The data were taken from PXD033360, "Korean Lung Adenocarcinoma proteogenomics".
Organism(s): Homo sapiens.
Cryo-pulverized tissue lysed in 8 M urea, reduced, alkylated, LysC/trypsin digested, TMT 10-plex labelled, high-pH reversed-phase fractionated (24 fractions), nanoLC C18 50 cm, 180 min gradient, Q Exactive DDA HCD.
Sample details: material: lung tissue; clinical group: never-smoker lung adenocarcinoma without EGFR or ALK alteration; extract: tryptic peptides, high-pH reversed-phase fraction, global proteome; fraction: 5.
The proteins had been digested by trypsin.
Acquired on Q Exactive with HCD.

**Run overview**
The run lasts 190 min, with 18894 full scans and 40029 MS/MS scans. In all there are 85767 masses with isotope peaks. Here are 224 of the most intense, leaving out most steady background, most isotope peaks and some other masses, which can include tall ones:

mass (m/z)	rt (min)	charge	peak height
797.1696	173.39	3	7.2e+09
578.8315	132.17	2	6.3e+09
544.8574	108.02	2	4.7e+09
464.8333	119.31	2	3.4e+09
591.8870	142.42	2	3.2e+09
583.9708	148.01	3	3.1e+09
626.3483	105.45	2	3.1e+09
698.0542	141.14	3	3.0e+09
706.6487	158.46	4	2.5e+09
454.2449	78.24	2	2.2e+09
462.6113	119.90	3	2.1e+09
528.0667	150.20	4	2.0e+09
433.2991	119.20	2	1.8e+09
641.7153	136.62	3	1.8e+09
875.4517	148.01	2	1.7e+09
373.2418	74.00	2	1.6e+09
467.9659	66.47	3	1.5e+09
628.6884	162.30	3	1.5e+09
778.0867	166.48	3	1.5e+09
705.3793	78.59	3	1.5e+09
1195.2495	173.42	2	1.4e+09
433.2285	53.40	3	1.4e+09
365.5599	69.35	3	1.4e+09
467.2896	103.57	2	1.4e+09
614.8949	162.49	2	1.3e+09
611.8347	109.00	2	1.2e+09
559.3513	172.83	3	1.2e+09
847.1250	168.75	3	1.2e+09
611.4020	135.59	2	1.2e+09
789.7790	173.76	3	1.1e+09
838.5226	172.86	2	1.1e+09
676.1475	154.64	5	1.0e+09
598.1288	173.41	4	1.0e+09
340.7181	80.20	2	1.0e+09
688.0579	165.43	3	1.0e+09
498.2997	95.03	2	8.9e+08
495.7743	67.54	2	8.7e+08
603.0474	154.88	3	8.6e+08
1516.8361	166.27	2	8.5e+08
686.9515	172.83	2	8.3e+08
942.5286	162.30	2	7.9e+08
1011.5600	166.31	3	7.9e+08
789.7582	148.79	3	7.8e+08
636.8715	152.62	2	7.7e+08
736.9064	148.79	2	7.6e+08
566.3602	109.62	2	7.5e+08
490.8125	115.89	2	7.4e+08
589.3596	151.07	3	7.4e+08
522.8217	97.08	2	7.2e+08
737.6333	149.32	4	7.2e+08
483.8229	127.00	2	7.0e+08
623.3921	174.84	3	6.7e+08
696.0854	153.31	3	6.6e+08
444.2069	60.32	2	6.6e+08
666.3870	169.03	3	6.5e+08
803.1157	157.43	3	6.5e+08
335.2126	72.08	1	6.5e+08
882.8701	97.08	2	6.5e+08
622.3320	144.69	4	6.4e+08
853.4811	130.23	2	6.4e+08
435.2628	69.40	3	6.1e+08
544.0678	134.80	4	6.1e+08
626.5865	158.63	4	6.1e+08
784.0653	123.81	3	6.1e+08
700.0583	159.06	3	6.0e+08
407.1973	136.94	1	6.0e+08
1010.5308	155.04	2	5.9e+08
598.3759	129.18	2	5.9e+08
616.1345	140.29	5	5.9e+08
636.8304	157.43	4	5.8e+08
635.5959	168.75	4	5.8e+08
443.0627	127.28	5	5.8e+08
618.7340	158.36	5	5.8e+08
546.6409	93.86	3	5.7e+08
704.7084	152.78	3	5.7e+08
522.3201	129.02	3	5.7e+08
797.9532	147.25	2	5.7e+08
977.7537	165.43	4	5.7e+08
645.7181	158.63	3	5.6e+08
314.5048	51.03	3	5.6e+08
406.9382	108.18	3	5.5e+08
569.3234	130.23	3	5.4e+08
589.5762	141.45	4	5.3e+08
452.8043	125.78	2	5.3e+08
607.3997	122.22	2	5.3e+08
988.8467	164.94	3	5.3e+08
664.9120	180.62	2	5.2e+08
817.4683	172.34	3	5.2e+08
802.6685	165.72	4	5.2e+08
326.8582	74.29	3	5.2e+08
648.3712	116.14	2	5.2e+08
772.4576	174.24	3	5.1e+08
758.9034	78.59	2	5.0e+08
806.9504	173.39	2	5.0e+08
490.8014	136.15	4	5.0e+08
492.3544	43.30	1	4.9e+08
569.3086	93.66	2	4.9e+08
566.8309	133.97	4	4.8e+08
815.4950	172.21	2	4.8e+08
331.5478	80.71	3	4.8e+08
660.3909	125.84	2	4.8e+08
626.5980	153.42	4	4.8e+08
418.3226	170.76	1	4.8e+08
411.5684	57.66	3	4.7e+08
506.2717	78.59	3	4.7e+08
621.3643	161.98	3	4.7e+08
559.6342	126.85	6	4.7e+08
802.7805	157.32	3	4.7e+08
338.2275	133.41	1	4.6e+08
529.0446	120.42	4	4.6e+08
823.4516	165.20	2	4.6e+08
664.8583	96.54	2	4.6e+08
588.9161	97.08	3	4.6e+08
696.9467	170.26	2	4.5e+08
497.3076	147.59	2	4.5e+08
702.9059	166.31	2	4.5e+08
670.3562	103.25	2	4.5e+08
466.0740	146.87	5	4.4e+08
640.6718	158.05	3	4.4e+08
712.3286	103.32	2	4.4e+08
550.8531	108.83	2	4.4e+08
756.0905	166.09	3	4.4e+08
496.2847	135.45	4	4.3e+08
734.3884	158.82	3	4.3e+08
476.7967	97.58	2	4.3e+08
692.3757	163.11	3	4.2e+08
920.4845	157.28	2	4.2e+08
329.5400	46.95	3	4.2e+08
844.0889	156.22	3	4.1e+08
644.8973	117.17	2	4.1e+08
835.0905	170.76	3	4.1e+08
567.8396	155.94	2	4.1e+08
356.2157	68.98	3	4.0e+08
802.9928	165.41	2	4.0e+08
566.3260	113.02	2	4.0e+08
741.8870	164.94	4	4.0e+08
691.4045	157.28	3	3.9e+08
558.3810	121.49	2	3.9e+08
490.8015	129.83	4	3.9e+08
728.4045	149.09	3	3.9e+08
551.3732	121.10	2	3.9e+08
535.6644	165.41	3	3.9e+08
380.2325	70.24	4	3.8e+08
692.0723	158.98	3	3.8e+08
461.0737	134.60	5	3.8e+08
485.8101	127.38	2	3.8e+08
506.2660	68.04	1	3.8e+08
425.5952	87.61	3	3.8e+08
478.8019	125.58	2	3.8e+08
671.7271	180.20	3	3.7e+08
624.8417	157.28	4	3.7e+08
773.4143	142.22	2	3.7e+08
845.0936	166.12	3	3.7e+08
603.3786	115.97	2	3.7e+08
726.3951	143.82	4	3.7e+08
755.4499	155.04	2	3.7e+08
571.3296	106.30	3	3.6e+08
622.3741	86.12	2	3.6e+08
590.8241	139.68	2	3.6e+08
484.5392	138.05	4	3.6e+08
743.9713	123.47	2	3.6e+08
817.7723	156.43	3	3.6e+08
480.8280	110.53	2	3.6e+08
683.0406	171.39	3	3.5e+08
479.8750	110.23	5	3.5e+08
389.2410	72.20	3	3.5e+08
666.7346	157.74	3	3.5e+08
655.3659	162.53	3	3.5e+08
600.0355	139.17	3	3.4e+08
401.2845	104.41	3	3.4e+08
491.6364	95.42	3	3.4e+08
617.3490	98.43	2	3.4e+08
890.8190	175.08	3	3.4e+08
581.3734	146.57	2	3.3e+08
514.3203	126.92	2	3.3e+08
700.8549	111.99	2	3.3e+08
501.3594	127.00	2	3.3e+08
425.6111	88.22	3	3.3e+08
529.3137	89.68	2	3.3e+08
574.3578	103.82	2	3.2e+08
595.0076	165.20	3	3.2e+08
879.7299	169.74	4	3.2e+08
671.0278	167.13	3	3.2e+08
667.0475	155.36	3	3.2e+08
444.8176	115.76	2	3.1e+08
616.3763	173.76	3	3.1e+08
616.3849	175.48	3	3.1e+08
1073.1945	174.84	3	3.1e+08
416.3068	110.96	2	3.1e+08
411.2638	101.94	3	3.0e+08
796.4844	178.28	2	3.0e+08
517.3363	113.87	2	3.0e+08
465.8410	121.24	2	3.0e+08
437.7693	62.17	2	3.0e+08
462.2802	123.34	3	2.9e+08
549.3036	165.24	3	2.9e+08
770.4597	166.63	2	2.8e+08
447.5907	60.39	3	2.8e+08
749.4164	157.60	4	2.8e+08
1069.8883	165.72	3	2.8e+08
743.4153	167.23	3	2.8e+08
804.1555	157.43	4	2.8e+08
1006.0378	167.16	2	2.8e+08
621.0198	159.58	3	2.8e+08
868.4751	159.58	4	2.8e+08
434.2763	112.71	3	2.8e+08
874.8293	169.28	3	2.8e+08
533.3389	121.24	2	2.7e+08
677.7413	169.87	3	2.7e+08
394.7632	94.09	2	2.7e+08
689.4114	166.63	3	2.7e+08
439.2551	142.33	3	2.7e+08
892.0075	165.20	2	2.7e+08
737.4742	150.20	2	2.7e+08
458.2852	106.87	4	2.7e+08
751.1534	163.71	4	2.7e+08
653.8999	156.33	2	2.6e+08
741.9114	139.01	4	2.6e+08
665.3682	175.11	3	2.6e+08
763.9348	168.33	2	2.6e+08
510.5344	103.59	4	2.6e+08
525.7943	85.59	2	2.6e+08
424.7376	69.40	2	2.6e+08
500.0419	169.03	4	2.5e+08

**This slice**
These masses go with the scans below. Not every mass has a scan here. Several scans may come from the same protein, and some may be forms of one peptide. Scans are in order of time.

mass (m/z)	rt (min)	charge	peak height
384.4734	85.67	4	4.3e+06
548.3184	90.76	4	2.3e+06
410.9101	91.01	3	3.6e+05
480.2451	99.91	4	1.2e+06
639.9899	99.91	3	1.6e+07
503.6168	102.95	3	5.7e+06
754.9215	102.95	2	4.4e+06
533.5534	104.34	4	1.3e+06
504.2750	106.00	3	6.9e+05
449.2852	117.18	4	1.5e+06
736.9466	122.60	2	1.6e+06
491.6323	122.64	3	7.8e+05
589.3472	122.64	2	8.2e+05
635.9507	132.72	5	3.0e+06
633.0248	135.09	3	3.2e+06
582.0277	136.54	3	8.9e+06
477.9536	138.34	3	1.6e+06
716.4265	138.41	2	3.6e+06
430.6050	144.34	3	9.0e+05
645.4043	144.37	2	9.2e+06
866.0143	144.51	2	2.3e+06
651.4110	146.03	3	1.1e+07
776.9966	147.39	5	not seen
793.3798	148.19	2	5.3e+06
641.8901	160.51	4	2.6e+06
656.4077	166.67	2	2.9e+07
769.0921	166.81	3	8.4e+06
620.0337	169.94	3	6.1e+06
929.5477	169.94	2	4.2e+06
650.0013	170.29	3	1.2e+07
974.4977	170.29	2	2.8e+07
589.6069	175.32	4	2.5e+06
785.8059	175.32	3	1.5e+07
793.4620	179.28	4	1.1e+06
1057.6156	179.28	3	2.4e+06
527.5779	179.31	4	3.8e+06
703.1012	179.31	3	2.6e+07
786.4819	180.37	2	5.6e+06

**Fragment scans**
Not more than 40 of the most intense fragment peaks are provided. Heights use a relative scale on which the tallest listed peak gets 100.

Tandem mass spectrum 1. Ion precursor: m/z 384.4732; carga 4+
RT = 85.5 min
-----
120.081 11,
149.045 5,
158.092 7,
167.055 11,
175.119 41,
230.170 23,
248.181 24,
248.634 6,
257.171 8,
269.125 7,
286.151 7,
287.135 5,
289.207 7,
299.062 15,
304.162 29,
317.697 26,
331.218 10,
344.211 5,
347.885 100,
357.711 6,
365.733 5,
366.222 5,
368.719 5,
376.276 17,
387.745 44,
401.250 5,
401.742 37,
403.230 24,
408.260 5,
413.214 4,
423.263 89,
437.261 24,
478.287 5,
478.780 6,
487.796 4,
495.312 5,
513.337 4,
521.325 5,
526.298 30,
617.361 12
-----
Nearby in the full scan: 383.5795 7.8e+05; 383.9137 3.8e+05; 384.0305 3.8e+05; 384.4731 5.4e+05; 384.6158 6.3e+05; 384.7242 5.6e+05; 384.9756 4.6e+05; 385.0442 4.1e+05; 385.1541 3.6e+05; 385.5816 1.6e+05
Interpreted peaks: 175.119 is y1 +R | 304.162 is y2 +E | 331.218 is b1 +(tmt)-T | 478.287 is b2 +F | 317.697 is b3++ +R | 366.222 is b4++ +P | 401.742 is b5++ +A | 437.261 is b6++ +A | 158.092 is y1-NH3 | 286.151 is y2-H2O | 287.135 is y2-NH3 | 617.361 is b3-NH3 | 357.711 is b4-NH3++ | 120.081 is imm. F | 230.170 is intact tag
Putative IDs:
1. (tmt)-TFRPAAMLIER selected as M+1: highly likely
From: Laminin subunit beta-1 (LAMB1, P07942)

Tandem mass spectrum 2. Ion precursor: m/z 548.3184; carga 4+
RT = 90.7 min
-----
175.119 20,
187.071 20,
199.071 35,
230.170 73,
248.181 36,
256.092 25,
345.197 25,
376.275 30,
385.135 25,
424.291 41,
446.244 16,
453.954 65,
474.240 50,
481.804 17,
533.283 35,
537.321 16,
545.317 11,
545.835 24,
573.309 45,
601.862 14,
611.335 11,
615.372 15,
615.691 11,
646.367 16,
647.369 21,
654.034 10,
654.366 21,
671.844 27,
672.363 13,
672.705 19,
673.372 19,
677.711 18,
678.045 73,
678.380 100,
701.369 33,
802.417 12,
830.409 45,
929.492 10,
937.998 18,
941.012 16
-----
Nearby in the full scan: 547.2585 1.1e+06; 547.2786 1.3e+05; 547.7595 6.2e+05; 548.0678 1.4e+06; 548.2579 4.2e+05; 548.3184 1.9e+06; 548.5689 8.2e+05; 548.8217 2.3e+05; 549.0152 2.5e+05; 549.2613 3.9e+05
Interpreted peaks: 376.275 is y1 +K(tmt) | 424.291 is y3++ +NK(tmt) | 481.804 is y4++ +D | 545.835 is y5++ +Q | 453.954 is y7+++ +LR | 615.691 is y11+++ | 345.197 is b1 +(tmt)-D | 474.240 is b2 +E | 573.309 is b3 +V | 701.369 is b4 +Q | 830.409 is b5 +E | 671.844 is b9++ | 537.321 is y5-NH3++ | 615.372 is y6-NH3++ | 446.244 is a2 | 545.317 is a3 | 673.372 is a4 | 802.417 is a5 | 230.170 is intact tag
Putative IDs:
1. (tmt)-DEVQELRQDNK(tmt)K(tmt) selected as M+1: almost certain
From: Isoform 1 of Rho guanine nucleotide exchange factor 7 (ARHGEF7, Q14155-1) (or a close relative)

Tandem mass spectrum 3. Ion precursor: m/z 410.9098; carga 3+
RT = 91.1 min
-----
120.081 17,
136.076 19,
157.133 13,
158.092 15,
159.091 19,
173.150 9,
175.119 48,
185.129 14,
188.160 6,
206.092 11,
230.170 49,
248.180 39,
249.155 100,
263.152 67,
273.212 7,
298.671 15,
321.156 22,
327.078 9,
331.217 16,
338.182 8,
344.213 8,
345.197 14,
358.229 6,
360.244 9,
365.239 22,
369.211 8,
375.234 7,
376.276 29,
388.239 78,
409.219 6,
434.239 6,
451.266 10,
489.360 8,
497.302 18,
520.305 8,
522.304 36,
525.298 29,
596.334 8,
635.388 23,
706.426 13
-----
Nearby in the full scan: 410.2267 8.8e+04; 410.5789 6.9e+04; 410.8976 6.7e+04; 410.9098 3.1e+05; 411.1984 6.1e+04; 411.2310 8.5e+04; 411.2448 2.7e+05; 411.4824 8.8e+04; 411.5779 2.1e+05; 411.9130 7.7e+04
Interpreted peaks: 175.119 is y1 +R | 338.182 is y2 +Y | 451.266 is y3 +L | 522.304 is y4 +A | 635.388 is y5 +L | 706.426 is y6 +A | 331.217 is b1 +(tmt)-T | 388.239 is b2 +G | 525.298 is b3 +H | 263.152 is b3++ | 596.334 is b4 +A | 298.671 is b4++ | 158.092 is y1-NH3 | 321.156 is y2-NH3 | 434.239 is y3-NH3 | 360.244 is a2 | 497.302 is a3 | 157.133 is int. AL-CO | 185.129 is int. AL | 136.076 is imm. Y | 230.170 is intact tag
Putative IDs:
1. (tmt)-TGHALALYR: almost certain
From: Rab GDP dissociation inhibitor beta (GDI2, P50395) (or a close relative)

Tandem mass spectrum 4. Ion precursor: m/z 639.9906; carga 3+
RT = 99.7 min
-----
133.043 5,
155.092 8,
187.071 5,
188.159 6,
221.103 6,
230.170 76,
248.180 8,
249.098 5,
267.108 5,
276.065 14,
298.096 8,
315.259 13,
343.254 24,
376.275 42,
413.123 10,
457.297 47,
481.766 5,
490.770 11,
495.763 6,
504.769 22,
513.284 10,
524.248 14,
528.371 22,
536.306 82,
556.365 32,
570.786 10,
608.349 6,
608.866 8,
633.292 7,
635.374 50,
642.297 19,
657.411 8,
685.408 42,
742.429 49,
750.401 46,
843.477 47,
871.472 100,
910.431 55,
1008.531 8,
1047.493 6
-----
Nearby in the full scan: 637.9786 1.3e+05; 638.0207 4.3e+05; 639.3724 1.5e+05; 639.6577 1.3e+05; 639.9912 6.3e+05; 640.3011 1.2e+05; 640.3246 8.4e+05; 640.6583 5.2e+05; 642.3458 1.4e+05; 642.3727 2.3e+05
Interpreted peaks: 376.275 is y1 +K(tmt) | 536.306 is y2 +C(cam) | 635.374 is y3 +V | 750.401 is y4 +D | 910.431 is y5 +C(cam) | 1047.493 is y6 +H | 524.248 is y6++ | 343.254 is b1 +(tmt)-L | 457.297 is b2 +N | 556.365 is b3 +V | 685.408 is b4 +E | 742.429 is b5 +G | 871.472 is b6 +E | 1008.531 is b7 +H | 504.769 is b7++ | 642.297 is b9++ +C(cam)D | 495.763 is b7-H2O++ | 633.292 is b9-H2O++ | 315.259 is a1 | 528.371 is a3 | 657.411 is a4 | 843.477 is a6 | 187.071 is int. EG | 249.098 is int. EH-H2O | 267.108 is int. EH | 276.065 is int. C(cam)D | 298.096 is int. HC(cam) | 413.123 is int. HC(cam)D | 133.043 is imm. C(cam) | 230.170 is intact tag
Putative IDs:
1. (tmt)-LNVEGEHC(cam)DVC(cam)K(tmt): almost certain
From: Laminin subunit beta-1 (LAMB1, P07942)

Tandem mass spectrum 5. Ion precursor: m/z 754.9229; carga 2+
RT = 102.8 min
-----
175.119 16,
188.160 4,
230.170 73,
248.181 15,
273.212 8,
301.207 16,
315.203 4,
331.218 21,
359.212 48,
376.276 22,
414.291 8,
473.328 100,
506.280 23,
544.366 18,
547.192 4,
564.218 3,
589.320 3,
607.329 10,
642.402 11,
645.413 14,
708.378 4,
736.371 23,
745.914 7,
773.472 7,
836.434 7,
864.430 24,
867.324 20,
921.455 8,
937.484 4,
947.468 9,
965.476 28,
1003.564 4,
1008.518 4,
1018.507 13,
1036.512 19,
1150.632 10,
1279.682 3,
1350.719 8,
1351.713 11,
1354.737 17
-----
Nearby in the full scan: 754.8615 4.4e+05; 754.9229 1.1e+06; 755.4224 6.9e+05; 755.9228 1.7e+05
Interpreted peaks: 376.276 is y1 +K(tmt) | 473.328 is y2 +P | 544.366 is y3 +A | 645.413 is y4 +T | 773.472 is y5 +Q | 1003.564 is y7 +TE | 1150.632 is y8 +F | 359.212 is b1 +(tmt)-E | 506.280 is b2 +F | 607.329 is b3 +T | 736.371 is b4 +E | 864.430 is b5 +Q | 965.476 is b6 +T | 1036.512 is b7 +A | 589.320 is b3-H2O | 947.468 is b6-H2O | 1018.507 is b7-H2O | 331.218 is a1 | 708.378 is a4 | 836.434 is a5 | 937.484 is a6 | 1008.518 is a7 | 745.914 is prec-H2O++ | 230.170 is intact tag
Putative IDs:
1. (tmt)-EFTEQTAPK(tmt): almost certain
From: Protein disulfide-isomerase (P4HB, P07237)

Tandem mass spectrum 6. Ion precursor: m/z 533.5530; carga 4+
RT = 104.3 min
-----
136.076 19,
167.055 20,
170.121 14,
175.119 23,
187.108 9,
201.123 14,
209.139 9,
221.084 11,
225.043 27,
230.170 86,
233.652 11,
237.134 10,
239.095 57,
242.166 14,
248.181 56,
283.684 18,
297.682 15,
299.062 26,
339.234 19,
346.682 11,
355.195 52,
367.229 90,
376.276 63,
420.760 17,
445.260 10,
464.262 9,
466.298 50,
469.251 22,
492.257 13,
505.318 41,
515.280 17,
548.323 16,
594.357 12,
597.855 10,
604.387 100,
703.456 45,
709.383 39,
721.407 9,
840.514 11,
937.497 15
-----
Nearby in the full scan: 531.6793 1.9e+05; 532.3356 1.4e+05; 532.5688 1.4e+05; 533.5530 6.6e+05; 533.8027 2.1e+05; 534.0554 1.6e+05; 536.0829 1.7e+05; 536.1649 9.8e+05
Interpreted peaks: 376.276 is y1 +K(tmt) | 505.318 is y2 +E | 604.387 is y3 +V | 703.456 is y4 +V | 840.514 is y5 +H | 420.760 is y5++ | 548.323 is y8++ +GPT | 597.855 is y9++ +V | 367.229 is b1 +(tmt)-H | 466.298 is b2 +V | 233.652 is b2++ | 594.357 is b3 +Q | 297.682 is b3++ | 709.383 is b4 +D | 355.195 is b4++ | 937.497 is b6 +ID | 469.251 is b6++ | 346.682 is b4-NH3++ | 339.234 is a1 | 209.139 is int. HV-CO | 237.134 is int. HV | 230.170 is intact tag
Putative IDs:
1. (tmt)-HVQDIDVGPTHVVEK(tmt): almost certain
From: Intermembrane lipid transfer protein VPS13D (VPS13D, Q5THJ4)

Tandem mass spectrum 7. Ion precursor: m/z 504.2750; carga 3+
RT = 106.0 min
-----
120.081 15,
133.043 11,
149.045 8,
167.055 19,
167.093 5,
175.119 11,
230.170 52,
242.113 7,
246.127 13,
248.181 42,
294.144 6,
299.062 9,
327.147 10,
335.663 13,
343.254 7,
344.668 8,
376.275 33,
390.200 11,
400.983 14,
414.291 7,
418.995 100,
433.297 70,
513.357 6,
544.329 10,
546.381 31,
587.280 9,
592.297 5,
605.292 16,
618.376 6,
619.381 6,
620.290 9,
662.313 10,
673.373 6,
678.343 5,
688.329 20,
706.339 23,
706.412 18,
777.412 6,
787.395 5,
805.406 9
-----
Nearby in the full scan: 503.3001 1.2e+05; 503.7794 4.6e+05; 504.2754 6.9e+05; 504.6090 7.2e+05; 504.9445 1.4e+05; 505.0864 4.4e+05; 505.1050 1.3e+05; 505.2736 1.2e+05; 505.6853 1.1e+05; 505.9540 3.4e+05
Interpreted peaks: 376.275 is y1 +K(tmt) | 433.297 is y2 +G | 546.381 is y3 +L | 706.412 is y4 +C(cam) | 390.200 is b1 +(tmt)-C(cam) | 605.292 is b3 +NT | 706.339 is b4 +T | 805.406 is b5 +V | 587.280 is b3-H2O | 688.329 is b4-H2O | 787.395 is b5-H2O | 678.343 is a4 | 777.412 is a5 | 133.043 is imm. C(cam) | 230.170 is intact tag
Putative IDs:
1. (tmt)-C(cam)NTTVC(cam)LGK(tmt): almost certain
From: N-terminal kinase-like protein (SCYL1, Q96KG9)

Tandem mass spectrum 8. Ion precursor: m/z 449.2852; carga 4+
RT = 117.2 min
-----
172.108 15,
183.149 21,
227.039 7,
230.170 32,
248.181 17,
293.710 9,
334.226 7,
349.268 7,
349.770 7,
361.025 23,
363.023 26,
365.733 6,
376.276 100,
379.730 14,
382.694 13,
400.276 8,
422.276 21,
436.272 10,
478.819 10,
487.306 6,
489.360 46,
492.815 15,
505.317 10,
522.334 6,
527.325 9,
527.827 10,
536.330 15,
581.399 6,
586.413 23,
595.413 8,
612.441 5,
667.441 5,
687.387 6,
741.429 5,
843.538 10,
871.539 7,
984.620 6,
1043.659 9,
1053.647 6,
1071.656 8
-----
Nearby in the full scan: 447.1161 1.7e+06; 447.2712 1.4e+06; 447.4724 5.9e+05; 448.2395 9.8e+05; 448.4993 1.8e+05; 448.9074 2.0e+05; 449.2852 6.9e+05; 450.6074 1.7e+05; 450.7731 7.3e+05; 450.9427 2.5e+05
Interpreted peaks: 376.276 is y1 +K(tmt) | 489.360 is y2 +I | 586.413 is y3 +P | 293.710 is y3++ | 379.730 is b4++ | 871.539 is b5 +I | 436.272 is b5++ | 984.620 is b6 +L | 492.815 is b6++ | 1071.656 is b7 +S | 536.330 is b7++ | 581.399 is b3-NH3 | 741.429 is b4-NH3 | 1053.647 is b7-H2O | 527.325 is b7-H2O++ | 843.538 is a5 | 1043.659 is a7 | 230.170 is intact tag | 527.827 is b7-H2O++ isotope
Putative IDs:
1. (tmt)-RVIC(cam)ILSHPIK(tmt): almost certain
From: Rab GDP dissociation inhibitor beta (GDI2, P50395)

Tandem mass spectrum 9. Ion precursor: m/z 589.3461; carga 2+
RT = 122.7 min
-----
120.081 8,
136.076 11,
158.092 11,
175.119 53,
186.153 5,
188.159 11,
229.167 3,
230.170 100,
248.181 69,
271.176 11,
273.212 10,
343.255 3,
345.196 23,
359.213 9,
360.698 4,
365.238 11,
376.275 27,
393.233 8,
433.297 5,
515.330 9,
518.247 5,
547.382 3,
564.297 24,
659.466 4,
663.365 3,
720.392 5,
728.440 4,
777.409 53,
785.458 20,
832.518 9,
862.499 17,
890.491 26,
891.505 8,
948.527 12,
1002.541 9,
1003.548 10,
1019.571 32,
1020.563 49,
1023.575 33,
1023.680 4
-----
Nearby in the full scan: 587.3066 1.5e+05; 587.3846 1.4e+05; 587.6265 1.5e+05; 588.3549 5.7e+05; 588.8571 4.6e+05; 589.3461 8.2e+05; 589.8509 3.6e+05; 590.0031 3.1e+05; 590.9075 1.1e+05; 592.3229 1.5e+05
Interpreted peaks: 175.119 is y1 +R | 515.330 is y5 | 728.440 is y7 +NV | 785.458 is y8 +G | 393.233 is b1 +(tmt)-Y | 564.297 is b3 +GN | 663.365 is b4 +V | 720.392 is b5 +G | 777.409 is b6 +G | 890.491 is b7 +L | 158.092 is y1-NH3 | 271.176 is y2-NH3 | 365.238 is a1 | 862.499 is a7 | 136.076 is imm. Y | 230.170 is intact tag
Putative IDs:
1. (tmt)-YGNVGGLIR: almost certain
From: Intermembrane lipid transfer protein VPS13D (VPS13D, Q5THJ4)

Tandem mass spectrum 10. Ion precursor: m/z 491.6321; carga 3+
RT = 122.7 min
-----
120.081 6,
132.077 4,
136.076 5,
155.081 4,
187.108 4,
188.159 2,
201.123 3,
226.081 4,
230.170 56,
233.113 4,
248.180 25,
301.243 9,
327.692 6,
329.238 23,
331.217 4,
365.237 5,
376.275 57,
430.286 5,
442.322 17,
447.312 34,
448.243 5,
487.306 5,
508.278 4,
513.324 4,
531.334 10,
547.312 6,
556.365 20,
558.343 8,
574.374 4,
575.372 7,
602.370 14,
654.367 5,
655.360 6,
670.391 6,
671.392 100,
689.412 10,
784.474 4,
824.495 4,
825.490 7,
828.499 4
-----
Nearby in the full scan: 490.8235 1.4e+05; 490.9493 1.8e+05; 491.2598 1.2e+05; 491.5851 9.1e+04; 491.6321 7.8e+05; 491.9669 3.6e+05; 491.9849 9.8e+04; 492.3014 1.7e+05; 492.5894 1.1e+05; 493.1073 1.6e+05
Interpreted peaks: 376.275 is y1 +K(tmt) | 447.312 is y2 +A | 575.372 is y3 +Q | 689.412 is y4 +N | 329.238 is b1 +(tmt)-V | 442.322 is b2 +L | 556.365 is b3 +N | 671.392 is b4 +D | 784.474 is b5 +I | 430.286 is y2-NH3 | 558.343 is y3-NH3 | 654.367 is b4-NH3 | 301.243 is a1 | 230.170 is intact tag
Putative IDs:
1. (tmt)-VLNDINQAK(tmt): almost certain
From: Peroxisomal carnitine O-octanoyltransferase (CROT, Q9UKG9)

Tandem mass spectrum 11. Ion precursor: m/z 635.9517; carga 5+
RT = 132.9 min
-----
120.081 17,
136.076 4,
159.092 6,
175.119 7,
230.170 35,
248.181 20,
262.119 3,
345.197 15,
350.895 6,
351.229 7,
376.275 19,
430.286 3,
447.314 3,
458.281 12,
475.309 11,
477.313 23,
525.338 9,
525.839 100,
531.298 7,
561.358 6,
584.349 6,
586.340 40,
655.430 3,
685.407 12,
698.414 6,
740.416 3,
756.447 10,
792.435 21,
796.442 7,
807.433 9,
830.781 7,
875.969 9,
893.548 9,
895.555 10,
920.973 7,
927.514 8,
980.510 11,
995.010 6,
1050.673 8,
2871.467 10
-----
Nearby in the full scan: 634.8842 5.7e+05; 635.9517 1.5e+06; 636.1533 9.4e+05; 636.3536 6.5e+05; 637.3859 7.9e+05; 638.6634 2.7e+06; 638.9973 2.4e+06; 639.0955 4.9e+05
Interpreted peaks: 376.275 is y1 +K(tmt) | 477.313 is y4++ +GYK(tmt) | 1050.673 is y5 +P | 525.839 is y5++ | 350.895 is y5+++ | 796.442 is y9++ | 531.298 is y9+++ | 830.781 is y17+++ | 345.197 is b1 +(tmt)-D | 458.281 is b2 +I | 586.340 is b3 +Q | 685.407 is b4 +V | 756.447 is b5 +A | 792.435 is b12++ | 920.973 is b14++ +PC(cam) | 430.286 is a2 | 120.081 is imm. F | 136.076 is imm. Y | 230.170 is intact tag | 351.229 is y5+++ isotope
Putative IDs:
1. (tmt)-DIQVASNEILRDPC(cam)FHPGYK(tmt)K(tmt) selected as M+1: almost certain
From: Ectonucleoside triphosphate diphosphohydrolase 1 (ENTPD1, P49961)

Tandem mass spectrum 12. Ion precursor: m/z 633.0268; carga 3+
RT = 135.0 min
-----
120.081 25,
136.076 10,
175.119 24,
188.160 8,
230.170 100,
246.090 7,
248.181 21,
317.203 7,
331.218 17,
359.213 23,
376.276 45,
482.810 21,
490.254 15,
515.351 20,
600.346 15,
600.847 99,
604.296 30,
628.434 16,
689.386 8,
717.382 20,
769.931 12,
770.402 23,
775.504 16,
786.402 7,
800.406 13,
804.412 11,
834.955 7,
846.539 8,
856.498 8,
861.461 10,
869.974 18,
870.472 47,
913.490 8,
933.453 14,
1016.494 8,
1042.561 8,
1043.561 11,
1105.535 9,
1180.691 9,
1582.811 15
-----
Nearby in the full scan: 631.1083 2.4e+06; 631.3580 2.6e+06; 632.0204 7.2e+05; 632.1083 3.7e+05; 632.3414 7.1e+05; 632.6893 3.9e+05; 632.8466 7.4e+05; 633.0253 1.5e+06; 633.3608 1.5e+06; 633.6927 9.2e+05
Interpreted peaks: 376.276 is y1 +K(tmt) | 482.810 is y6++ | 1180.691 is y8 +SE | 769.931 is y11++ +MNL | 359.213 is b1 +(tmt)-E | 490.254 is b2 +M | 604.296 is b3 +N | 717.382 is b4 +L | 804.412 is b5 +S | 933.453 is b6 +E | 1105.535 is b8 +TA | 515.351 is y2-NH3 | 628.434 is y3-NH3 | 775.504 is y4-NH3 | 846.539 is y5-NH3 | 786.402 is b5-H2O | 1016.494 is b7-H2O | 331.218 is a1 | 689.386 is a4 | 246.090 is int. MN | 120.081 is imm. F | 230.170 is intact tag
Putative IDs:
1. (tmt)-EMNLSETAFIRK(tmt): almost certain
From: Phenazine biosynthesis-like domain-containing protein (PBLD, P30039)

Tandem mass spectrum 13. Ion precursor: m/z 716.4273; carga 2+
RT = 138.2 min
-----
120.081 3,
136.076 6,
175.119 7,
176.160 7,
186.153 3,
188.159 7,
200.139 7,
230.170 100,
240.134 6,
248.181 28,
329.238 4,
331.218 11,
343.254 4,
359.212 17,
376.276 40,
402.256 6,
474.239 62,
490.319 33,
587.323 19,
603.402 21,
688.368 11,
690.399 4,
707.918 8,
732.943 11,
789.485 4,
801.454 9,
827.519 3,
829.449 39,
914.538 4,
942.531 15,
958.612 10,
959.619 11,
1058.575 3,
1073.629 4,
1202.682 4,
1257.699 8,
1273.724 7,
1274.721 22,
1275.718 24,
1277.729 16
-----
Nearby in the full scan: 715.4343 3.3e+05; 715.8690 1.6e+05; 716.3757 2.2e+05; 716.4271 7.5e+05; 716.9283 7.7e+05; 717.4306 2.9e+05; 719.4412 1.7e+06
Interpreted peaks: 376.276 is y1 +K(tmt) | 490.319 is y2 +N | 603.402 is y3 +I | 958.612 is y6 +LEL | 1073.629 is y7 +D | 359.212 is b1 +(tmt)-E | 474.239 is b2 +D | 587.323 is b3 +L | 829.449 is b5 +EL | 942.531 is b6 +I | 827.519 is y5-H2O | 331.218 is a1 | 801.454 is a5 | 914.538 is a6 | 707.918 is prec-NH3++ | 230.170 is intact tag | 959.619 is y6 isotope
Putative IDs:
1. (tmt)-EDLELINK(tmt): highly likely
From: Mevalonate kinase (MVK, Q03426)

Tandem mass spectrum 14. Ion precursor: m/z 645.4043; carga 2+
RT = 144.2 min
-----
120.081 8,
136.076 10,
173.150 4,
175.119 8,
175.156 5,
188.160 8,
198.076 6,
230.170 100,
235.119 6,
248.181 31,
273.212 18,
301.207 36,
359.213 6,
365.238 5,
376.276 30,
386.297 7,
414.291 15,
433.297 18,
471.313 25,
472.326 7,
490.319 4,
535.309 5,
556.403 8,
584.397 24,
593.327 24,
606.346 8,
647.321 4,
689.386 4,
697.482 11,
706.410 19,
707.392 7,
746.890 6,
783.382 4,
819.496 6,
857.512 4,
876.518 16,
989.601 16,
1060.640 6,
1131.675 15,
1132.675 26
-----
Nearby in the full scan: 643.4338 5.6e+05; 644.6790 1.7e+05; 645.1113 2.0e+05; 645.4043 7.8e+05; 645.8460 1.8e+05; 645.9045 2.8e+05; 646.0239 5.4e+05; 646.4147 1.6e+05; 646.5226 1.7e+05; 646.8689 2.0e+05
Interpreted peaks: 376.276 is y1 +K(tmt) | 433.297 is y2 +G | 593.327 is y3 +C(cam) | 706.410 is y4 +L | 819.496 is y5 +L | 876.518 is y6 +G | 989.601 is y7 +L | 301.207 is b1 +(tmt)-A | 414.291 is b2 +L | 471.313 is b3 +G | 584.397 is b4 +L | 697.482 is b5 +L | 857.512 is b6 +C(cam) | 689.386 is y4-NH3 | 273.212 is a1 | 386.297 is a2 | 556.403 is a4 | 230.170 is intact tag
Putative IDs:
1. (tmt)-ALGLLC(cam)GK(tmt): almost certain
From: NPC intracellular cholesterol transporter 1 (NPC1, O15118)

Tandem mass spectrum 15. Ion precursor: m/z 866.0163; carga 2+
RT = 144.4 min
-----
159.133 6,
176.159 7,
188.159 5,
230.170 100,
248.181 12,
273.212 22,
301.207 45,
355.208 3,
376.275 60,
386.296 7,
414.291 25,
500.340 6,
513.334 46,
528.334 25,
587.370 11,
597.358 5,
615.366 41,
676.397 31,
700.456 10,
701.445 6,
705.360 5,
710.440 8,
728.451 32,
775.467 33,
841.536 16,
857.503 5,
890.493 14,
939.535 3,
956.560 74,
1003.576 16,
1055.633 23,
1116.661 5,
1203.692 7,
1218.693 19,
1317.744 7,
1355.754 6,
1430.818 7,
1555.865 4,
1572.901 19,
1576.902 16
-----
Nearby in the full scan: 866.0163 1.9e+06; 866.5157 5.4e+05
Interpreted peaks: 376.275 is y1 +K(tmt) | 513.334 is y2 +H | 676.397 is y3 +Y | 775.467 is y4 +V | 890.493 is y5 +D | 1003.576 is y6 +I | 1116.661 is y7 +I | 1203.692 is y8 +S | 1317.744 is y9 +N | 1430.818 is y10 +L | 301.207 is b1 +(tmt)-A | 414.291 is b2 +L | 528.334 is b3 +N | 615.366 is b4 +S | 728.451 is b5 +I | 841.536 is b6 +I | 956.560 is b7 +D | 1055.633 is b8 +V | 1218.693 is b9 +Y | 1355.754 is b10 +H | 597.358 is b4-H2O | 710.440 is b5-H2O | 939.535 is b7-NH3 | 273.212 is a1 | 386.296 is a2 | 500.340 is a3 | 587.370 is a4 | 700.456 is a5 | 857.503 is prec-NH3++ | 230.170 is intact tag
Putative IDs:
1. (tmt)-ALNSIIDVYHK(tmt): almost certain
From: Protein S100-A8 (S100A8, P05109)

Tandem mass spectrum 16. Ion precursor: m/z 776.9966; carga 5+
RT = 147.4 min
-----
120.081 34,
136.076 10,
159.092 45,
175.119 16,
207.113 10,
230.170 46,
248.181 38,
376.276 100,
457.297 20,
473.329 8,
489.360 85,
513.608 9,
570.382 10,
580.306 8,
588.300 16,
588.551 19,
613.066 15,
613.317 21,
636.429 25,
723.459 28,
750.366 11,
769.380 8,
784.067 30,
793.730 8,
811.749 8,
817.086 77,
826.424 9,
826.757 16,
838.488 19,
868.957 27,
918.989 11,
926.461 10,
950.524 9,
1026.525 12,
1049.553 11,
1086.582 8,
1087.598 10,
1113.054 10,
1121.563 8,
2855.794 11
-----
Interpreted peaks: 376.276 is y1 +K(tmt) | 489.360 is y2 +L | 636.429 is y3 +F | 723.459 is y4 +S | 838.488 is y5 +D | 457.297 is b3 +(tmt)-AGV | 570.382 is b4 +L | 950.524 is b8 | 868.957 is b15++ | 1026.525 is b18++ +VTD | 120.081 is imm. F | 159.092 is imm. W | 230.170 is intact tag
Putative IDs:
1. (tmt)-AGVLAGHDNRVSC(cam)LGVTDDGM(ox)AVATGSWDSFLK(tmt): highly likely
From: Guanine nucleotide-binding protein G(I)/G(S)/G(T) subunit beta-2 (GNB2, P62879) (or a close relative)

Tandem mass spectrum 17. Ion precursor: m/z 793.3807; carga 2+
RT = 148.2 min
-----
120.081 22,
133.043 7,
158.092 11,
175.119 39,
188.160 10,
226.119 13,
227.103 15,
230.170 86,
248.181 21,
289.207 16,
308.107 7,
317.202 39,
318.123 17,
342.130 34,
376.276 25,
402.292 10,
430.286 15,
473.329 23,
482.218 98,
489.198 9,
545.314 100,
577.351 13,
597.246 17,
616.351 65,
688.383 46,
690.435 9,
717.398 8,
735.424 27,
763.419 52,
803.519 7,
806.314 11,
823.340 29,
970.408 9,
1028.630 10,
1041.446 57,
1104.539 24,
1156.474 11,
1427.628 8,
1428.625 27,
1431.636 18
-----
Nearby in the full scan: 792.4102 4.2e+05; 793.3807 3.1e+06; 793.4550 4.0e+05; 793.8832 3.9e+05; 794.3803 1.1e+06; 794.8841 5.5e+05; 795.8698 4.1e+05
Interpreted peaks: 175.119 is y1 +R | 482.218 is y3 +FC(cam) | 597.246 is y4 +D | 823.340 is y6 +PE | 970.408 is y7 +F | 1041.446 is y8 +A | 1156.474 is y9 +D | 317.202 is b1 +(tmt)-S | 430.286 is b2 +L | 545.314 is b3 +D | 616.351 is b4 +A | 763.419 is b5 +F | 1104.539 is b8 +PED | 158.092 is y1-NH3 | 318.123 is y2-NH3 | 806.314 is y6-NH3 | 289.207 is a1 | 402.292 is a2 | 735.424 is a5 | 227.103 is int. PE | 308.107 is int. FC(cam) | 342.130 is int. PED | 489.198 is int. FPED | 120.081 is imm. F | 133.043 is imm. C(cam) | 230.170 is intact tag
Putative IDs:
1. (tmt)-SLDAFPEDFC(cam)R: almost certain
From: N-terminal kinase-like protein (SCYL1, Q96KG9)

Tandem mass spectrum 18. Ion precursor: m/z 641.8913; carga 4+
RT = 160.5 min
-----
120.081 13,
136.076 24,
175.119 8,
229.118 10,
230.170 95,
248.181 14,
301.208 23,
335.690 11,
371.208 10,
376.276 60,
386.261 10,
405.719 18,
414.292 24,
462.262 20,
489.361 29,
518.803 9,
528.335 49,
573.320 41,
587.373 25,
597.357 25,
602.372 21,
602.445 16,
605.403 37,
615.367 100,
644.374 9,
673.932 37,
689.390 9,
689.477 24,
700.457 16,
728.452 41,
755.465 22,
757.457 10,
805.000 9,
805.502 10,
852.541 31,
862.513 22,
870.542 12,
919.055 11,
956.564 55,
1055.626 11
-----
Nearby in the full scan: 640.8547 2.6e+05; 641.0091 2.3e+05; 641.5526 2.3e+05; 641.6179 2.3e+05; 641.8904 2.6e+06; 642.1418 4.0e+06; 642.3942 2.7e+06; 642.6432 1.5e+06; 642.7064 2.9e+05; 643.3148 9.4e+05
Relative to scan 15, the neutral mass is about 833.52 Da heavier. The peaks in common include that scan's b1, b2, b3, b4, b5, b7, b8 and y1.
Interpreted peaks: 376.276 is y1 +K(tmt) | 489.361 is y2 +I | 602.445 is y3 +L | 689.477 is y4 +S | 852.541 is y5 +Y | 605.403 is y6++ +K(tmt) | 673.932 is y7++ +H | 755.465 is y8++ +Y | 805.000 is y9++ +V | 862.513 is y10++ +D | 919.055 is y11++ +I | 301.208 is b1 +(tmt)-A | 414.292 is b2 +L | 528.335 is b3 +N | 615.367 is b4 +S | 728.452 is b5 +I | 956.564 is b7 +ID | 1055.626 is b8 +V | 597.357 is b4-H2O | 587.373 is a4 | 700.457 is a5 | 229.118 is int. ID | 757.457 is int. VYHK(tmt) | 136.076 is imm. Y | 230.170 is intact tag | 805.502 is y9++ isotope
Putative IDs:
1. (tmt)-ALNSIIDVYHK(tmt)YSLIK(tmt): almost certain
From: Protein S100-A8 (S100A8, P05109)

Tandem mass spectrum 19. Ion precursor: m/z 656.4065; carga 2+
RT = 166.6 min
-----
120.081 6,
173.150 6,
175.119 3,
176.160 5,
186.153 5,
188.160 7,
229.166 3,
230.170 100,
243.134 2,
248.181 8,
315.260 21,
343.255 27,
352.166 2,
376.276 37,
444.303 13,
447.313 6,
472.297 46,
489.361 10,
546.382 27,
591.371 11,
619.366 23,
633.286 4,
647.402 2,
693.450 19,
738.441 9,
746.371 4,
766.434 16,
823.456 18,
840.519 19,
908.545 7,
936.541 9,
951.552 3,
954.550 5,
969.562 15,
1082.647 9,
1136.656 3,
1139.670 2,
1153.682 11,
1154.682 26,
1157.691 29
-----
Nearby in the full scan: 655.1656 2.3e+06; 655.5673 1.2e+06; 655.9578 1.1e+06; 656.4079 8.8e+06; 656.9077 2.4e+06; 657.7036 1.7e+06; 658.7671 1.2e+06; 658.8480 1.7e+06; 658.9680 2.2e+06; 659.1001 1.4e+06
Interpreted peaks: 376.276 is y1 +K(tmt) | 489.361 is y2 +L | 546.382 is y3 +G | 693.450 is y4 +F | 840.519 is y5 +F | 969.562 is y6 +E | 343.255 is b1 +(tmt)-L | 472.297 is b2 +E | 619.366 is b3 +F | 766.434 is b4 +F | 823.456 is b5 +G | 936.541 is b6 +L | 951.552 is y6-H2O | 315.260 is a1 | 444.303 is a2 | 591.371 is a3 | 738.441 is a4 | 908.545 is a6 | 647.402 is prec-H2O++ | 352.166 is int. FFG | 120.081 is imm. F | 230.170 is intact tag
Putative IDs:
1. (tmt)-LEFFGLK(tmt): almost certain
From: Protein disulfide-isomerase (P4HB, P07237) (or a close relative)

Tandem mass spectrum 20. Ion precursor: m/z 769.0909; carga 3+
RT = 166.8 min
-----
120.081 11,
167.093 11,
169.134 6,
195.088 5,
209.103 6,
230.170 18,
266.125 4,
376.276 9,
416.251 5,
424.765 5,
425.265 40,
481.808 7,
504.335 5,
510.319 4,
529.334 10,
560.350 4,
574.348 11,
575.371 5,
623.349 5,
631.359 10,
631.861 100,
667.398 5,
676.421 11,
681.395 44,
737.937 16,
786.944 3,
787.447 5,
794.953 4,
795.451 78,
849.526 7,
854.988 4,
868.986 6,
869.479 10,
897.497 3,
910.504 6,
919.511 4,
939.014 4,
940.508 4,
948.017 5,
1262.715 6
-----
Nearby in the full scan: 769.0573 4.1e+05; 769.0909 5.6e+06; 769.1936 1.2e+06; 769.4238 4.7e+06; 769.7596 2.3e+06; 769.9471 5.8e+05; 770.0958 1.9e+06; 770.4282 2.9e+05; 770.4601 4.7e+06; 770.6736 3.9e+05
Interpreted peaks: 849.526 is b3 +(tmt)-K(tmt)FD | 425.265 is b3++ | 481.808 is b4++ +L | 510.319 is b5++ +G | 574.348 is b6++ +Q | 1262.715 is b7 +D | 631.861 is b7++ | 681.395 is b8++ +V | 737.937 is b9++ +I | 795.451 is b10++ +D | 868.986 is b11++ +F | 919.511 is b12++ +T | 948.017 is b13++ +G | 623.349 is b7-NH3++ | 786.944 is b10-NH3++ | 910.504 is b12-H2O++ | 939.014 is b13-H2O++ | 167.093 is int. GH-CO | 195.088 is int. GH | 209.103 is int. HA | 266.125 is int. GHA | 120.081 is imm. F | 230.170 is intact tag | 787.447 is b10-NH3++ isotope
Putative IDs:
1. (tmt)-K(tmt)FDLGQDVIDFTGHALA: almost certain
From: Rab GDP dissociation inhibitor beta (GDI2, P50395) (or a close relative)

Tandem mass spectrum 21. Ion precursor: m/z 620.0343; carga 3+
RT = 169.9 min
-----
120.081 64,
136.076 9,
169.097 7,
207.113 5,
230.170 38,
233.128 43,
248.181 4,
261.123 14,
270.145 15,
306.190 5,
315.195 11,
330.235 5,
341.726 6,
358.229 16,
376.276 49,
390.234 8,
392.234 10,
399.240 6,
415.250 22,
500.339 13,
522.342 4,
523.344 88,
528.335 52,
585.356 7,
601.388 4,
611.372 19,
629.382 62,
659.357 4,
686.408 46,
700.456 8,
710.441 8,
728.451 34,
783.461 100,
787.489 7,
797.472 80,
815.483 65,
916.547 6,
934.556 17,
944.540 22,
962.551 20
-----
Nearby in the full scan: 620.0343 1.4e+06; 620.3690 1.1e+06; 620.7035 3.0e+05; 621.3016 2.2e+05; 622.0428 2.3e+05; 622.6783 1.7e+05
Interpreted peaks: 376.276 is y1 +K(tmt) | 523.344 is y2 +F | 686.408 is y3 +Y | 783.461 is y4 +P | 392.234 is y4++ | 358.229 is b1 +(tmt)-Q | 415.250 is b2 +G | 528.335 is b3 +L | 629.382 is b4 +T | 728.451 is b5 +V | 815.483 is b6 +S | 962.551 is b7 +F | 611.372 is b4-H2O | 710.441 is b5-H2O | 797.472 is b6-H2O | 944.540 is b7-H2O | 330.235 is a1 | 500.339 is a3 | 601.388 is a4 | 700.456 is a5 | 787.489 is a6 | 934.556 is a7 | 233.128 is int. PY-CO | 261.123 is int. PY | 120.081 is imm. F | 136.076 is imm. Y | 230.170 is intact tag
Putative IDs:
1. (tmt)-QGLTVSFIPYFK(tmt): almost certain
From: CUB domain-containing protein 1 (CDCP1, Q9H5V8)

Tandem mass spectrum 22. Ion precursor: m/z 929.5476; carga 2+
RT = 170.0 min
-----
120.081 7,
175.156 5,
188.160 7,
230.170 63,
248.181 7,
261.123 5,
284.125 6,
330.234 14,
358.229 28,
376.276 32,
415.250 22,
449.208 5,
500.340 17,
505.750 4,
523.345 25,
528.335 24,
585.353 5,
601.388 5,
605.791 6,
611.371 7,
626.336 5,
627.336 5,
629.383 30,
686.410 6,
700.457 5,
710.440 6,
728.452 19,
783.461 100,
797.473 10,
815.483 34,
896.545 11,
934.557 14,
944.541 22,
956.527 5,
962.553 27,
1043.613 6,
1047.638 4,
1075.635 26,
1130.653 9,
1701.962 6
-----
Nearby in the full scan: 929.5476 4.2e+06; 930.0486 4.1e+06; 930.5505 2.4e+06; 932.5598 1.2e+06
Same neutral mass as scan 21, in a different charge state and at about the same time. The peaks in common include scan 21's b4, b5, b6, b7, y1, y2, y3 and y4.
Interpreted peaks: 376.276 is y1 +K(tmt) | 523.345 is y2 +F | 686.410 is y3 +Y | 783.461 is y4 +P | 896.545 is y5 +I | 1043.613 is y6 +F | 1130.653 is y7 +S | 358.229 is b1 +(tmt)-Q | 415.250 is b2 +G | 528.335 is b3 +L | 629.383 is b4 +T | 728.452 is b5 +V | 815.483 is b6 +S | 962.553 is b7 +F | 1075.635 is b8 +I | 611.371 is b4-H2O | 710.440 is b5-H2O | 797.473 is b6-H2O | 944.541 is b7-H2O | 330.234 is a1 | 500.340 is a3 | 601.388 is a4 | 700.457 is a5 | 934.557 is a7 | 1047.638 is a8 | 261.123 is int. PY | 120.081 is imm. F | 230.170 is intact tag
Putative IDs:
1. (tmt)-QGLTVSFIPYFK(tmt): almost certain
From: CUB domain-containing protein 1 (CDCP1, Q9H5V8)

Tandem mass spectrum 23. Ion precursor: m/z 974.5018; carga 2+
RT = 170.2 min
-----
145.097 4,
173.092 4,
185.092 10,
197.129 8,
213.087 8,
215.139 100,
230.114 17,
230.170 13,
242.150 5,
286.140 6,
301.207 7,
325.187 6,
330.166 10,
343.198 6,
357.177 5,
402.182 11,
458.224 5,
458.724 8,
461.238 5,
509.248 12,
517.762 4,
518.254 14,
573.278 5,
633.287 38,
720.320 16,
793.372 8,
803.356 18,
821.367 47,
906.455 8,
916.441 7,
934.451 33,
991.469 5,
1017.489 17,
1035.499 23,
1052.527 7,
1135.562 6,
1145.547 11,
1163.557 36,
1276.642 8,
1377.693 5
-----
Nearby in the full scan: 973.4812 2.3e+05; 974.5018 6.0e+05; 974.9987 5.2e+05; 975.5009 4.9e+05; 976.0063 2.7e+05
Interpreted peaks: 215.139 is y2 +PV | 330.166 is y3 +D | 301.207 is b1 +(tmt)-A | 461.238 is b2 +C(cam) | 633.287 is b4 +GD | 720.320 is b5 +S | 821.367 is b6 +T | 934.451 is b7 +L | 1035.499 is b8 +T | 1163.557 is b9 +Q | 1276.642 is b10 +I | 1377.693 is b11 +T | 197.129 is y2-H2O | 803.356 is b6-H2O | 916.441 is b7-H2O | 1017.489 is b8-H2O | 1145.547 is b9-H2O | 793.372 is a6 | 906.455 is a7 | 1135.562 is a9 | 145.097 is int. TA-CO | 173.092 is int. TA | 185.092 is int. DP-CO | 213.087 is int. DP | 230.114 is int. TQ | 242.150 is int. QI | 286.140 is int. GLD | 325.187 is int. LTQ-H2O | 343.198 is int. LTQ | 357.177 is int. AGLD | 230.170 is intact tag
Putative IDs:
1. (tmt)-AC(cam)GDSTLTQITAGLDPV: almost certain
From: Guanine nucleotide-binding protein G(I)/G(S)/G(T) subunit beta-2 (GNB2, P62879)

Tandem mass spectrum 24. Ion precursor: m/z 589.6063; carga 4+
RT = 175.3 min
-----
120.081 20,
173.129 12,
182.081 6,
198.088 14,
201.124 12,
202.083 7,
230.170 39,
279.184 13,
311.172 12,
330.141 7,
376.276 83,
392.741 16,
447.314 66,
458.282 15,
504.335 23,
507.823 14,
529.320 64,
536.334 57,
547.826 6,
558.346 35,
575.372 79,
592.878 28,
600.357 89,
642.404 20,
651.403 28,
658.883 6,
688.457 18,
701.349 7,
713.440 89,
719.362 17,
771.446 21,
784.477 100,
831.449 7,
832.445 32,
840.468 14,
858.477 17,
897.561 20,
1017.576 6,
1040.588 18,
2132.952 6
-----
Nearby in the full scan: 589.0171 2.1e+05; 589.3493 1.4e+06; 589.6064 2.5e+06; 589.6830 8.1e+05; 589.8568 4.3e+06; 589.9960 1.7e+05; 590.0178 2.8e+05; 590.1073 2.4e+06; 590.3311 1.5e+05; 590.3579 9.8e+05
Interpreted peaks: 376.276 is y1 +K(tmt) | 447.314 is y2 +A | 575.372 is y3 +Q | 688.457 is y4 +I | 458.282 is b2 +(tmt)-VE | 529.320 is b3 +A | 600.357 is b4 +A | 713.440 is b5 +L | 784.477 is b6 +A | 897.561 is b7 +L | 558.346 is y3-NH3 | 173.129 is int. SL-CO | 201.124 is int. SL | 202.083 is int. SN | 330.141 is int. SNQ | 230.170 is intact tag
Putative IDs:
1. (tmt)-VEAALALQSLISNQIQAK(tmt): almost certain
From: Importin-8 (IPO8, O15397)

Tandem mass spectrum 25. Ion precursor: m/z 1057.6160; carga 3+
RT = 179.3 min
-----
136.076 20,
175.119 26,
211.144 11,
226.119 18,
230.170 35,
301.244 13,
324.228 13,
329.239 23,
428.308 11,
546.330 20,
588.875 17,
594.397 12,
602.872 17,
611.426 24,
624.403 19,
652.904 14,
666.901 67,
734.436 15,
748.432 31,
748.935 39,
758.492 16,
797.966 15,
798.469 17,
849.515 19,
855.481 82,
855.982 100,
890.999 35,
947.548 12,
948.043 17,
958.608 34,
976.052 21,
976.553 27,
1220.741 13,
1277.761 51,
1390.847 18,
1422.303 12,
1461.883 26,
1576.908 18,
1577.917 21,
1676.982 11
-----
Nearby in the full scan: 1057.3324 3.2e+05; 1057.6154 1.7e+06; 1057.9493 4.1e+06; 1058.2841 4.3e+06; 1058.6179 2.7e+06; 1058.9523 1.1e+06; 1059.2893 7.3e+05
Interpreted peaks: 175.119 is y1 +R | 611.426 is y5 | 758.492 is y6 +F | 958.608 is y8 +SL | 1220.741 is y10 +YV | 1277.761 is y11 +G | 1390.847 is y12 +L | 1461.883 is y13 +A | 1576.908 is y14 +D | 329.239 is b1 +(tmt)-V | 428.308 is b2 +V | 546.330 is b8++ | 602.872 is b9++ +L | 666.901 is b10++ +Q | 748.432 is b11++ +Y | 797.966 is b12++ +V | 855.481 is b13++ +D | 890.999 is b14++ +A | 947.548 is b15++ +L | 976.052 is b16++ +G | 594.397 is y5-NH3 | 624.403 is b4-NH3 | 849.515 is b6-NH3 | 301.244 is a1 | 211.144 is int. PL | 226.119 is int. PQ | 324.228 is int. PLL | 136.076 is imm. Y | 230.170 is intact tag | 748.935 is b11++ isotope | 798.469 is b12++ isotope | 855.982 is b13++ isotope | 948.043 is b15++ isotope | 976.553 is b16++ isotope | 1577.917 is y14 isotope
Putative IDs:
1. (tmt)-VVGRPQPQLQYVDALGYVSLFPLLLR: almost certain
From: Mannosyl-oligosaccharide glucosidase (MOGS, Q13724)

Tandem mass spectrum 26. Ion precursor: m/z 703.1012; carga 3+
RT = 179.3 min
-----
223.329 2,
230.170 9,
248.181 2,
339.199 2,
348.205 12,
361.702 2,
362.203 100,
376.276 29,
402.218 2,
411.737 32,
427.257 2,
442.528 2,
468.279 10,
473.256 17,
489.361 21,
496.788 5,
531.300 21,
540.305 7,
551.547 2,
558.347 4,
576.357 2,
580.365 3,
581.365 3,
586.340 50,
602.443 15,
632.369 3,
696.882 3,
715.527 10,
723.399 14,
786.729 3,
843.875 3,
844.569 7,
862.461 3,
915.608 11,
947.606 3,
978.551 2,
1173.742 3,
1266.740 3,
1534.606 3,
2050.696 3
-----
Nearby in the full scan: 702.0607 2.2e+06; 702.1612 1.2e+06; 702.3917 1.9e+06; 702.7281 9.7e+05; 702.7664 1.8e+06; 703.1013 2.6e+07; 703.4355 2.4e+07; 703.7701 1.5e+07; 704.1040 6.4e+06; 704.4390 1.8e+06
Interpreted peaks: 376.276 is y1 +K(tmt) | 489.361 is y2 +L | 602.443 is y3 +L | 715.527 is y4 +I | 844.569 is y5 +E | 915.608 is y6 +A | 402.218 is b2 +(tmt)-DG | 473.256 is b3 +A | 586.340 is b4 +L | 723.399 is b5 +H | 362.203 is b5++ | 411.737 is b6++ +V | 468.279 is b7++ +I | 496.788 is b8++ +G | 540.305 is b9++ +S | 632.369 is b11++ +LA | 696.882 is b12++ +E | 531.300 is b9-H2O++ | 558.347 is a4 | 427.257 is int. LAEI | 230.170 is intact tag
Putative IDs:
1. (tmt)-DGALHVIGSLAEILLK(tmt): almost certain
From: Importin-8 (IPO8, O15397)

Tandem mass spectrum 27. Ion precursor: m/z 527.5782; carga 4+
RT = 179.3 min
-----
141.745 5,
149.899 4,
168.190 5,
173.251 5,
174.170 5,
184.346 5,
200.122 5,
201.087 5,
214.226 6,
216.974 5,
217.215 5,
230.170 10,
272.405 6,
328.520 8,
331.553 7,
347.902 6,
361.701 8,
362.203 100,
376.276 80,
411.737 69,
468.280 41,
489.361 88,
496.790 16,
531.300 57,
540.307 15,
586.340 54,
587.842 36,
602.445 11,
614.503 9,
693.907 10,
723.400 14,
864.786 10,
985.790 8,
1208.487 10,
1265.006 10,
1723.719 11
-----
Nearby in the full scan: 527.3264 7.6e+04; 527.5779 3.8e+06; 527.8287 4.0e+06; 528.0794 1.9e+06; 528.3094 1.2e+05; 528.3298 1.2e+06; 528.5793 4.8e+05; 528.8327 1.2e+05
The same neutral mass as scan 26, in a different charge state and at about the same time. The peaks in common include that scan's b5++, b6++, b7++, b8++, b9++, y1, y2 and y3.
Interpreted peaks: 376.276 is y1 +K(tmt) | 489.361 is y2 +L | 602.445 is y3 +L | 586.340 is b4 | 723.400 is b5 +H | 362.203 is b5++ | 411.737 is b6++ +V | 468.280 is b7++ +I | 496.790 is b8++ +G | 540.307 is b9++ +S | 531.300 is b9-H2O++ | 587.842 is b10-H2O++ | 201.087 is int. AE | 230.170 is intact tag
Putative IDs:
1. (tmt)-DGALHVIGSLAEILLK(tmt): almost certain
From: Importin-8 (IPO8, O15397)

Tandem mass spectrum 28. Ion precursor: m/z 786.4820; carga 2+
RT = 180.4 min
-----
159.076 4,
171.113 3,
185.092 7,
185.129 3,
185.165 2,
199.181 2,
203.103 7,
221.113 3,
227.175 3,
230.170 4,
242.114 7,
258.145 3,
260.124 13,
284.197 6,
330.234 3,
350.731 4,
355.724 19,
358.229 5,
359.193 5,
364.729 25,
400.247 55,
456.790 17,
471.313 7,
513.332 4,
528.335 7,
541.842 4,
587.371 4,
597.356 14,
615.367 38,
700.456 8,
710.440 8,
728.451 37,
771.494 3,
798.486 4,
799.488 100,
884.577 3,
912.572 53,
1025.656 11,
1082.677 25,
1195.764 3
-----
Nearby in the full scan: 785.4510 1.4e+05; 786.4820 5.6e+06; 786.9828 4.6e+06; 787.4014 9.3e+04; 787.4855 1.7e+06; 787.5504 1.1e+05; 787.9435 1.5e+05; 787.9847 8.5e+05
Interpreted peaks: 221.113 is y2 +TT | 358.229 is b2 +(tmt)-GA | 471.313 is b3 +L | 528.335 is b4 +G | 615.367 is b5 +S | 728.451 is b6 +I | 799.488 is b7 +A | 912.572 is b8 +L | 1025.656 is b9 +L | 1082.677 is b10 +G | 1195.764 is b11 +L | 203.103 is y2-H2O | 260.124 is y3-H2O | 359.193 is y4-H2O | 597.356 is b5-H2O | 710.440 is b6-H2O | 330.234 is a2 | 587.371 is a5 | 700.456 is a6 | 771.494 is a7 | 884.577 is a8 | 159.076 is int. GT | 171.113 is int. LG | 185.129 is int. AL | 199.181 is int. LL-CO | 227.175 is int. LL | 258.145 is int. LGS | 284.197 is int. LLG | 230.170 is intact tag
Putative IDs:
1. (tmt)-GALGSIALLGLVGTT: almost certain
From: Glutathione S-transferase 3, mitochondrial (MGST3, O14880)

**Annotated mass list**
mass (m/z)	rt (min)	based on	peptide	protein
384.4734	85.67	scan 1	(tmt)-TFRPAAMLIER selected as M+1	LAMB1
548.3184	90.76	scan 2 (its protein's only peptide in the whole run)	(tmt)-DEVQELRQDNK(tmt)K(tmt) selected as M+1	ARHGEF7 (or a close relative) (rests on one peptide)
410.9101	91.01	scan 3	(tmt)-TGHALALYR	GDI2 (or a close relative)
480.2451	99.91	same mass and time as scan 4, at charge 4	(tmt)-LNVEGEHC(cam)DVC(cam)K(tmt)	LAMB1
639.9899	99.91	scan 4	(tmt)-LNVEGEHC(cam)DVC(cam)K(tmt)	LAMB1
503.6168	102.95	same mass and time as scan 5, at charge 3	(tmt)-EFTEQTAPK(tmt)	P4HB
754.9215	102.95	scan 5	(tmt)-EFTEQTAPK(tmt)	P4HB
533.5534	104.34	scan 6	(tmt)-HVQDIDVGPTHVVEK(tmt)	VPS13D
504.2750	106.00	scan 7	(tmt)-C(cam)NTTVC(cam)LGK(tmt)	SCYL1
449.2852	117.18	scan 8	(tmt)-RVIC(cam)ILSHPIK(tmt)	GDI2
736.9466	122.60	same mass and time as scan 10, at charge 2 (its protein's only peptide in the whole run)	(tmt)-VLNDINQAK(tmt)	CROT (rests on one peptide)
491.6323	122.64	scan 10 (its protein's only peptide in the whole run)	(tmt)-VLNDINQAK(tmt)	CROT (rests on one peptide)
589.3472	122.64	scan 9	(tmt)-YGNVGGLIR	VPS13D
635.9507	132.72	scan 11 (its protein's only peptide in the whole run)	(tmt)-DIQVASNEILRDPC(cam)FHPGYK(tmt)K(tmt) selected as M+1	ENTPD1 (rests on one peptide)
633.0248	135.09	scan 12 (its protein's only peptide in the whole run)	(tmt)-EMNLSETAFIRK(tmt)	PBLD (rests on one peptide)
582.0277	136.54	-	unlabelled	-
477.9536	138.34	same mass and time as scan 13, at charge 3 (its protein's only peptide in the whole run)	(tmt)-EDLELINK(tmt)	MVK (rests on one peptide)
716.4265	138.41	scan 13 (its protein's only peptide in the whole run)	(tmt)-EDLELINK(tmt)	MVK (rests on one peptide)
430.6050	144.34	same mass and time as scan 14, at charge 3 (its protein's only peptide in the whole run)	(tmt)-ALGLLC(cam)GK(tmt)	NPC1 (rests on one peptide)
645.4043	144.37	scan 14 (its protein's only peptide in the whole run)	(tmt)-ALGLLC(cam)GK(tmt)	NPC1 (rests on one peptide)
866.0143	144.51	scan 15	(tmt)-ALNSIIDVYHK(tmt)	S100A8
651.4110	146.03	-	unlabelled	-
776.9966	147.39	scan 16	(tmt)-AGVLAGHDNRVSC(cam)LGVTDDGM(ox)AVATGSWDSFLK(tmt)	GNB2 (or a close relative)
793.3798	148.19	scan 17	(tmt)-SLDAFPEDFC(cam)R	SCYL1
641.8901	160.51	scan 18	(tmt)-ALNSIIDVYHK(tmt)YSLIK(tmt)	S100A8
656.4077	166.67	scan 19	(tmt)-LEFFGLK(tmt)	P4HB (or a close relative)
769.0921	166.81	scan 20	(tmt)-K(tmt)FDLGQDVIDFTGHALA	GDI2 (or a close relative)
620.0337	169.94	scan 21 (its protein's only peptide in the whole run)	(tmt)-QGLTVSFIPYFK(tmt)	CDCP1 (rests on one peptide)
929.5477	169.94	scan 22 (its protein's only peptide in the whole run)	(tmt)-QGLTVSFIPYFK(tmt)	CDCP1 (rests on one peptide)
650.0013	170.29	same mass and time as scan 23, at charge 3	(tmt)-AC(cam)GDSTLTQITAGLDPV	GNB2
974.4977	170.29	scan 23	(tmt)-AC(cam)GDSTLTQITAGLDPV	GNB2
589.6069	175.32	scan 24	(tmt)-VEAALALQSLISNQIQAK(tmt)	IPO8
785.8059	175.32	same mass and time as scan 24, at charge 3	(tmt)-VEAALALQSLISNQIQAK(tmt)	IPO8
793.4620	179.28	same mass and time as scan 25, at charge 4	(tmt)-VVGRPQPQLQYVDALGYVSLFPLLLR	MOGS
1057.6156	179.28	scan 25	(tmt)-VVGRPQPQLQYVDALGYVSLFPLLLR	MOGS
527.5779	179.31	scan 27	(tmt)-DGALHVIGSLAEILLK(tmt)	IPO8
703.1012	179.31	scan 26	(tmt)-DGALHVIGSLAEILLK(tmt)	IPO8
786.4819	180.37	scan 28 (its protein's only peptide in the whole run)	(tmt)-GALGSIALLGLVGTT	MGST3 (rests on one peptide)

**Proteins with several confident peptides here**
- Scans 1 and 4: 2 peptides of Laminin subunit beta-1 (LAMB1, P07942). These scans cover residues 142-152 and 430-441 of its 1786 residues.
- Scans 3, 8 and 20: 3 peptides of Rab GDP dissociation inhibitor beta (GDI2, P50395). These scans cover residues 174-193 and 299-309 of its 445 residues. 2 of the peptides could also come from a close relative.
- Scans 5 and 19: 2 peptides of Protein disulfide-isomerase (P4HB, P07237). These scans cover residues 239-247 and 302-308 of its 508 residues. 1 of the peptides could also come from a close relative.
- Scans 6 and 9: 2 peptides of Intermembrane lipid transfer protein VPS13D (VPS13D, Q5THJ4). These scans cover residues 837-851 and 4091-4099 of its 4388 residues.
- Scans 7 and 17: 2 peptides of N-terminal kinase-like protein (SCYL1, Q96KG9). These scans cover residues 300-310 and 446-454 of its 808 residues.
- Scans 15 and 18: 2 peptides of Protein S100-A8 (S100A8, P05109). These scans cover residues 8-23 of its 93 residues.
- Scans 16 and 23: 2 peptides of Guanine nucleotide-binding protein G(I)/G(S)/G(T) subunit beta-2 (GNB2, P62879). These scans cover residues 24-40 and 305-337 of its 340 residues. 1 of the peptides could also come from a close relative.
- Scans 24, 26 and 27: 2 peptides of Importin-8 (IPO8, O15397). These scans cover residues 431-446 and 516-533 of its 1037 residues.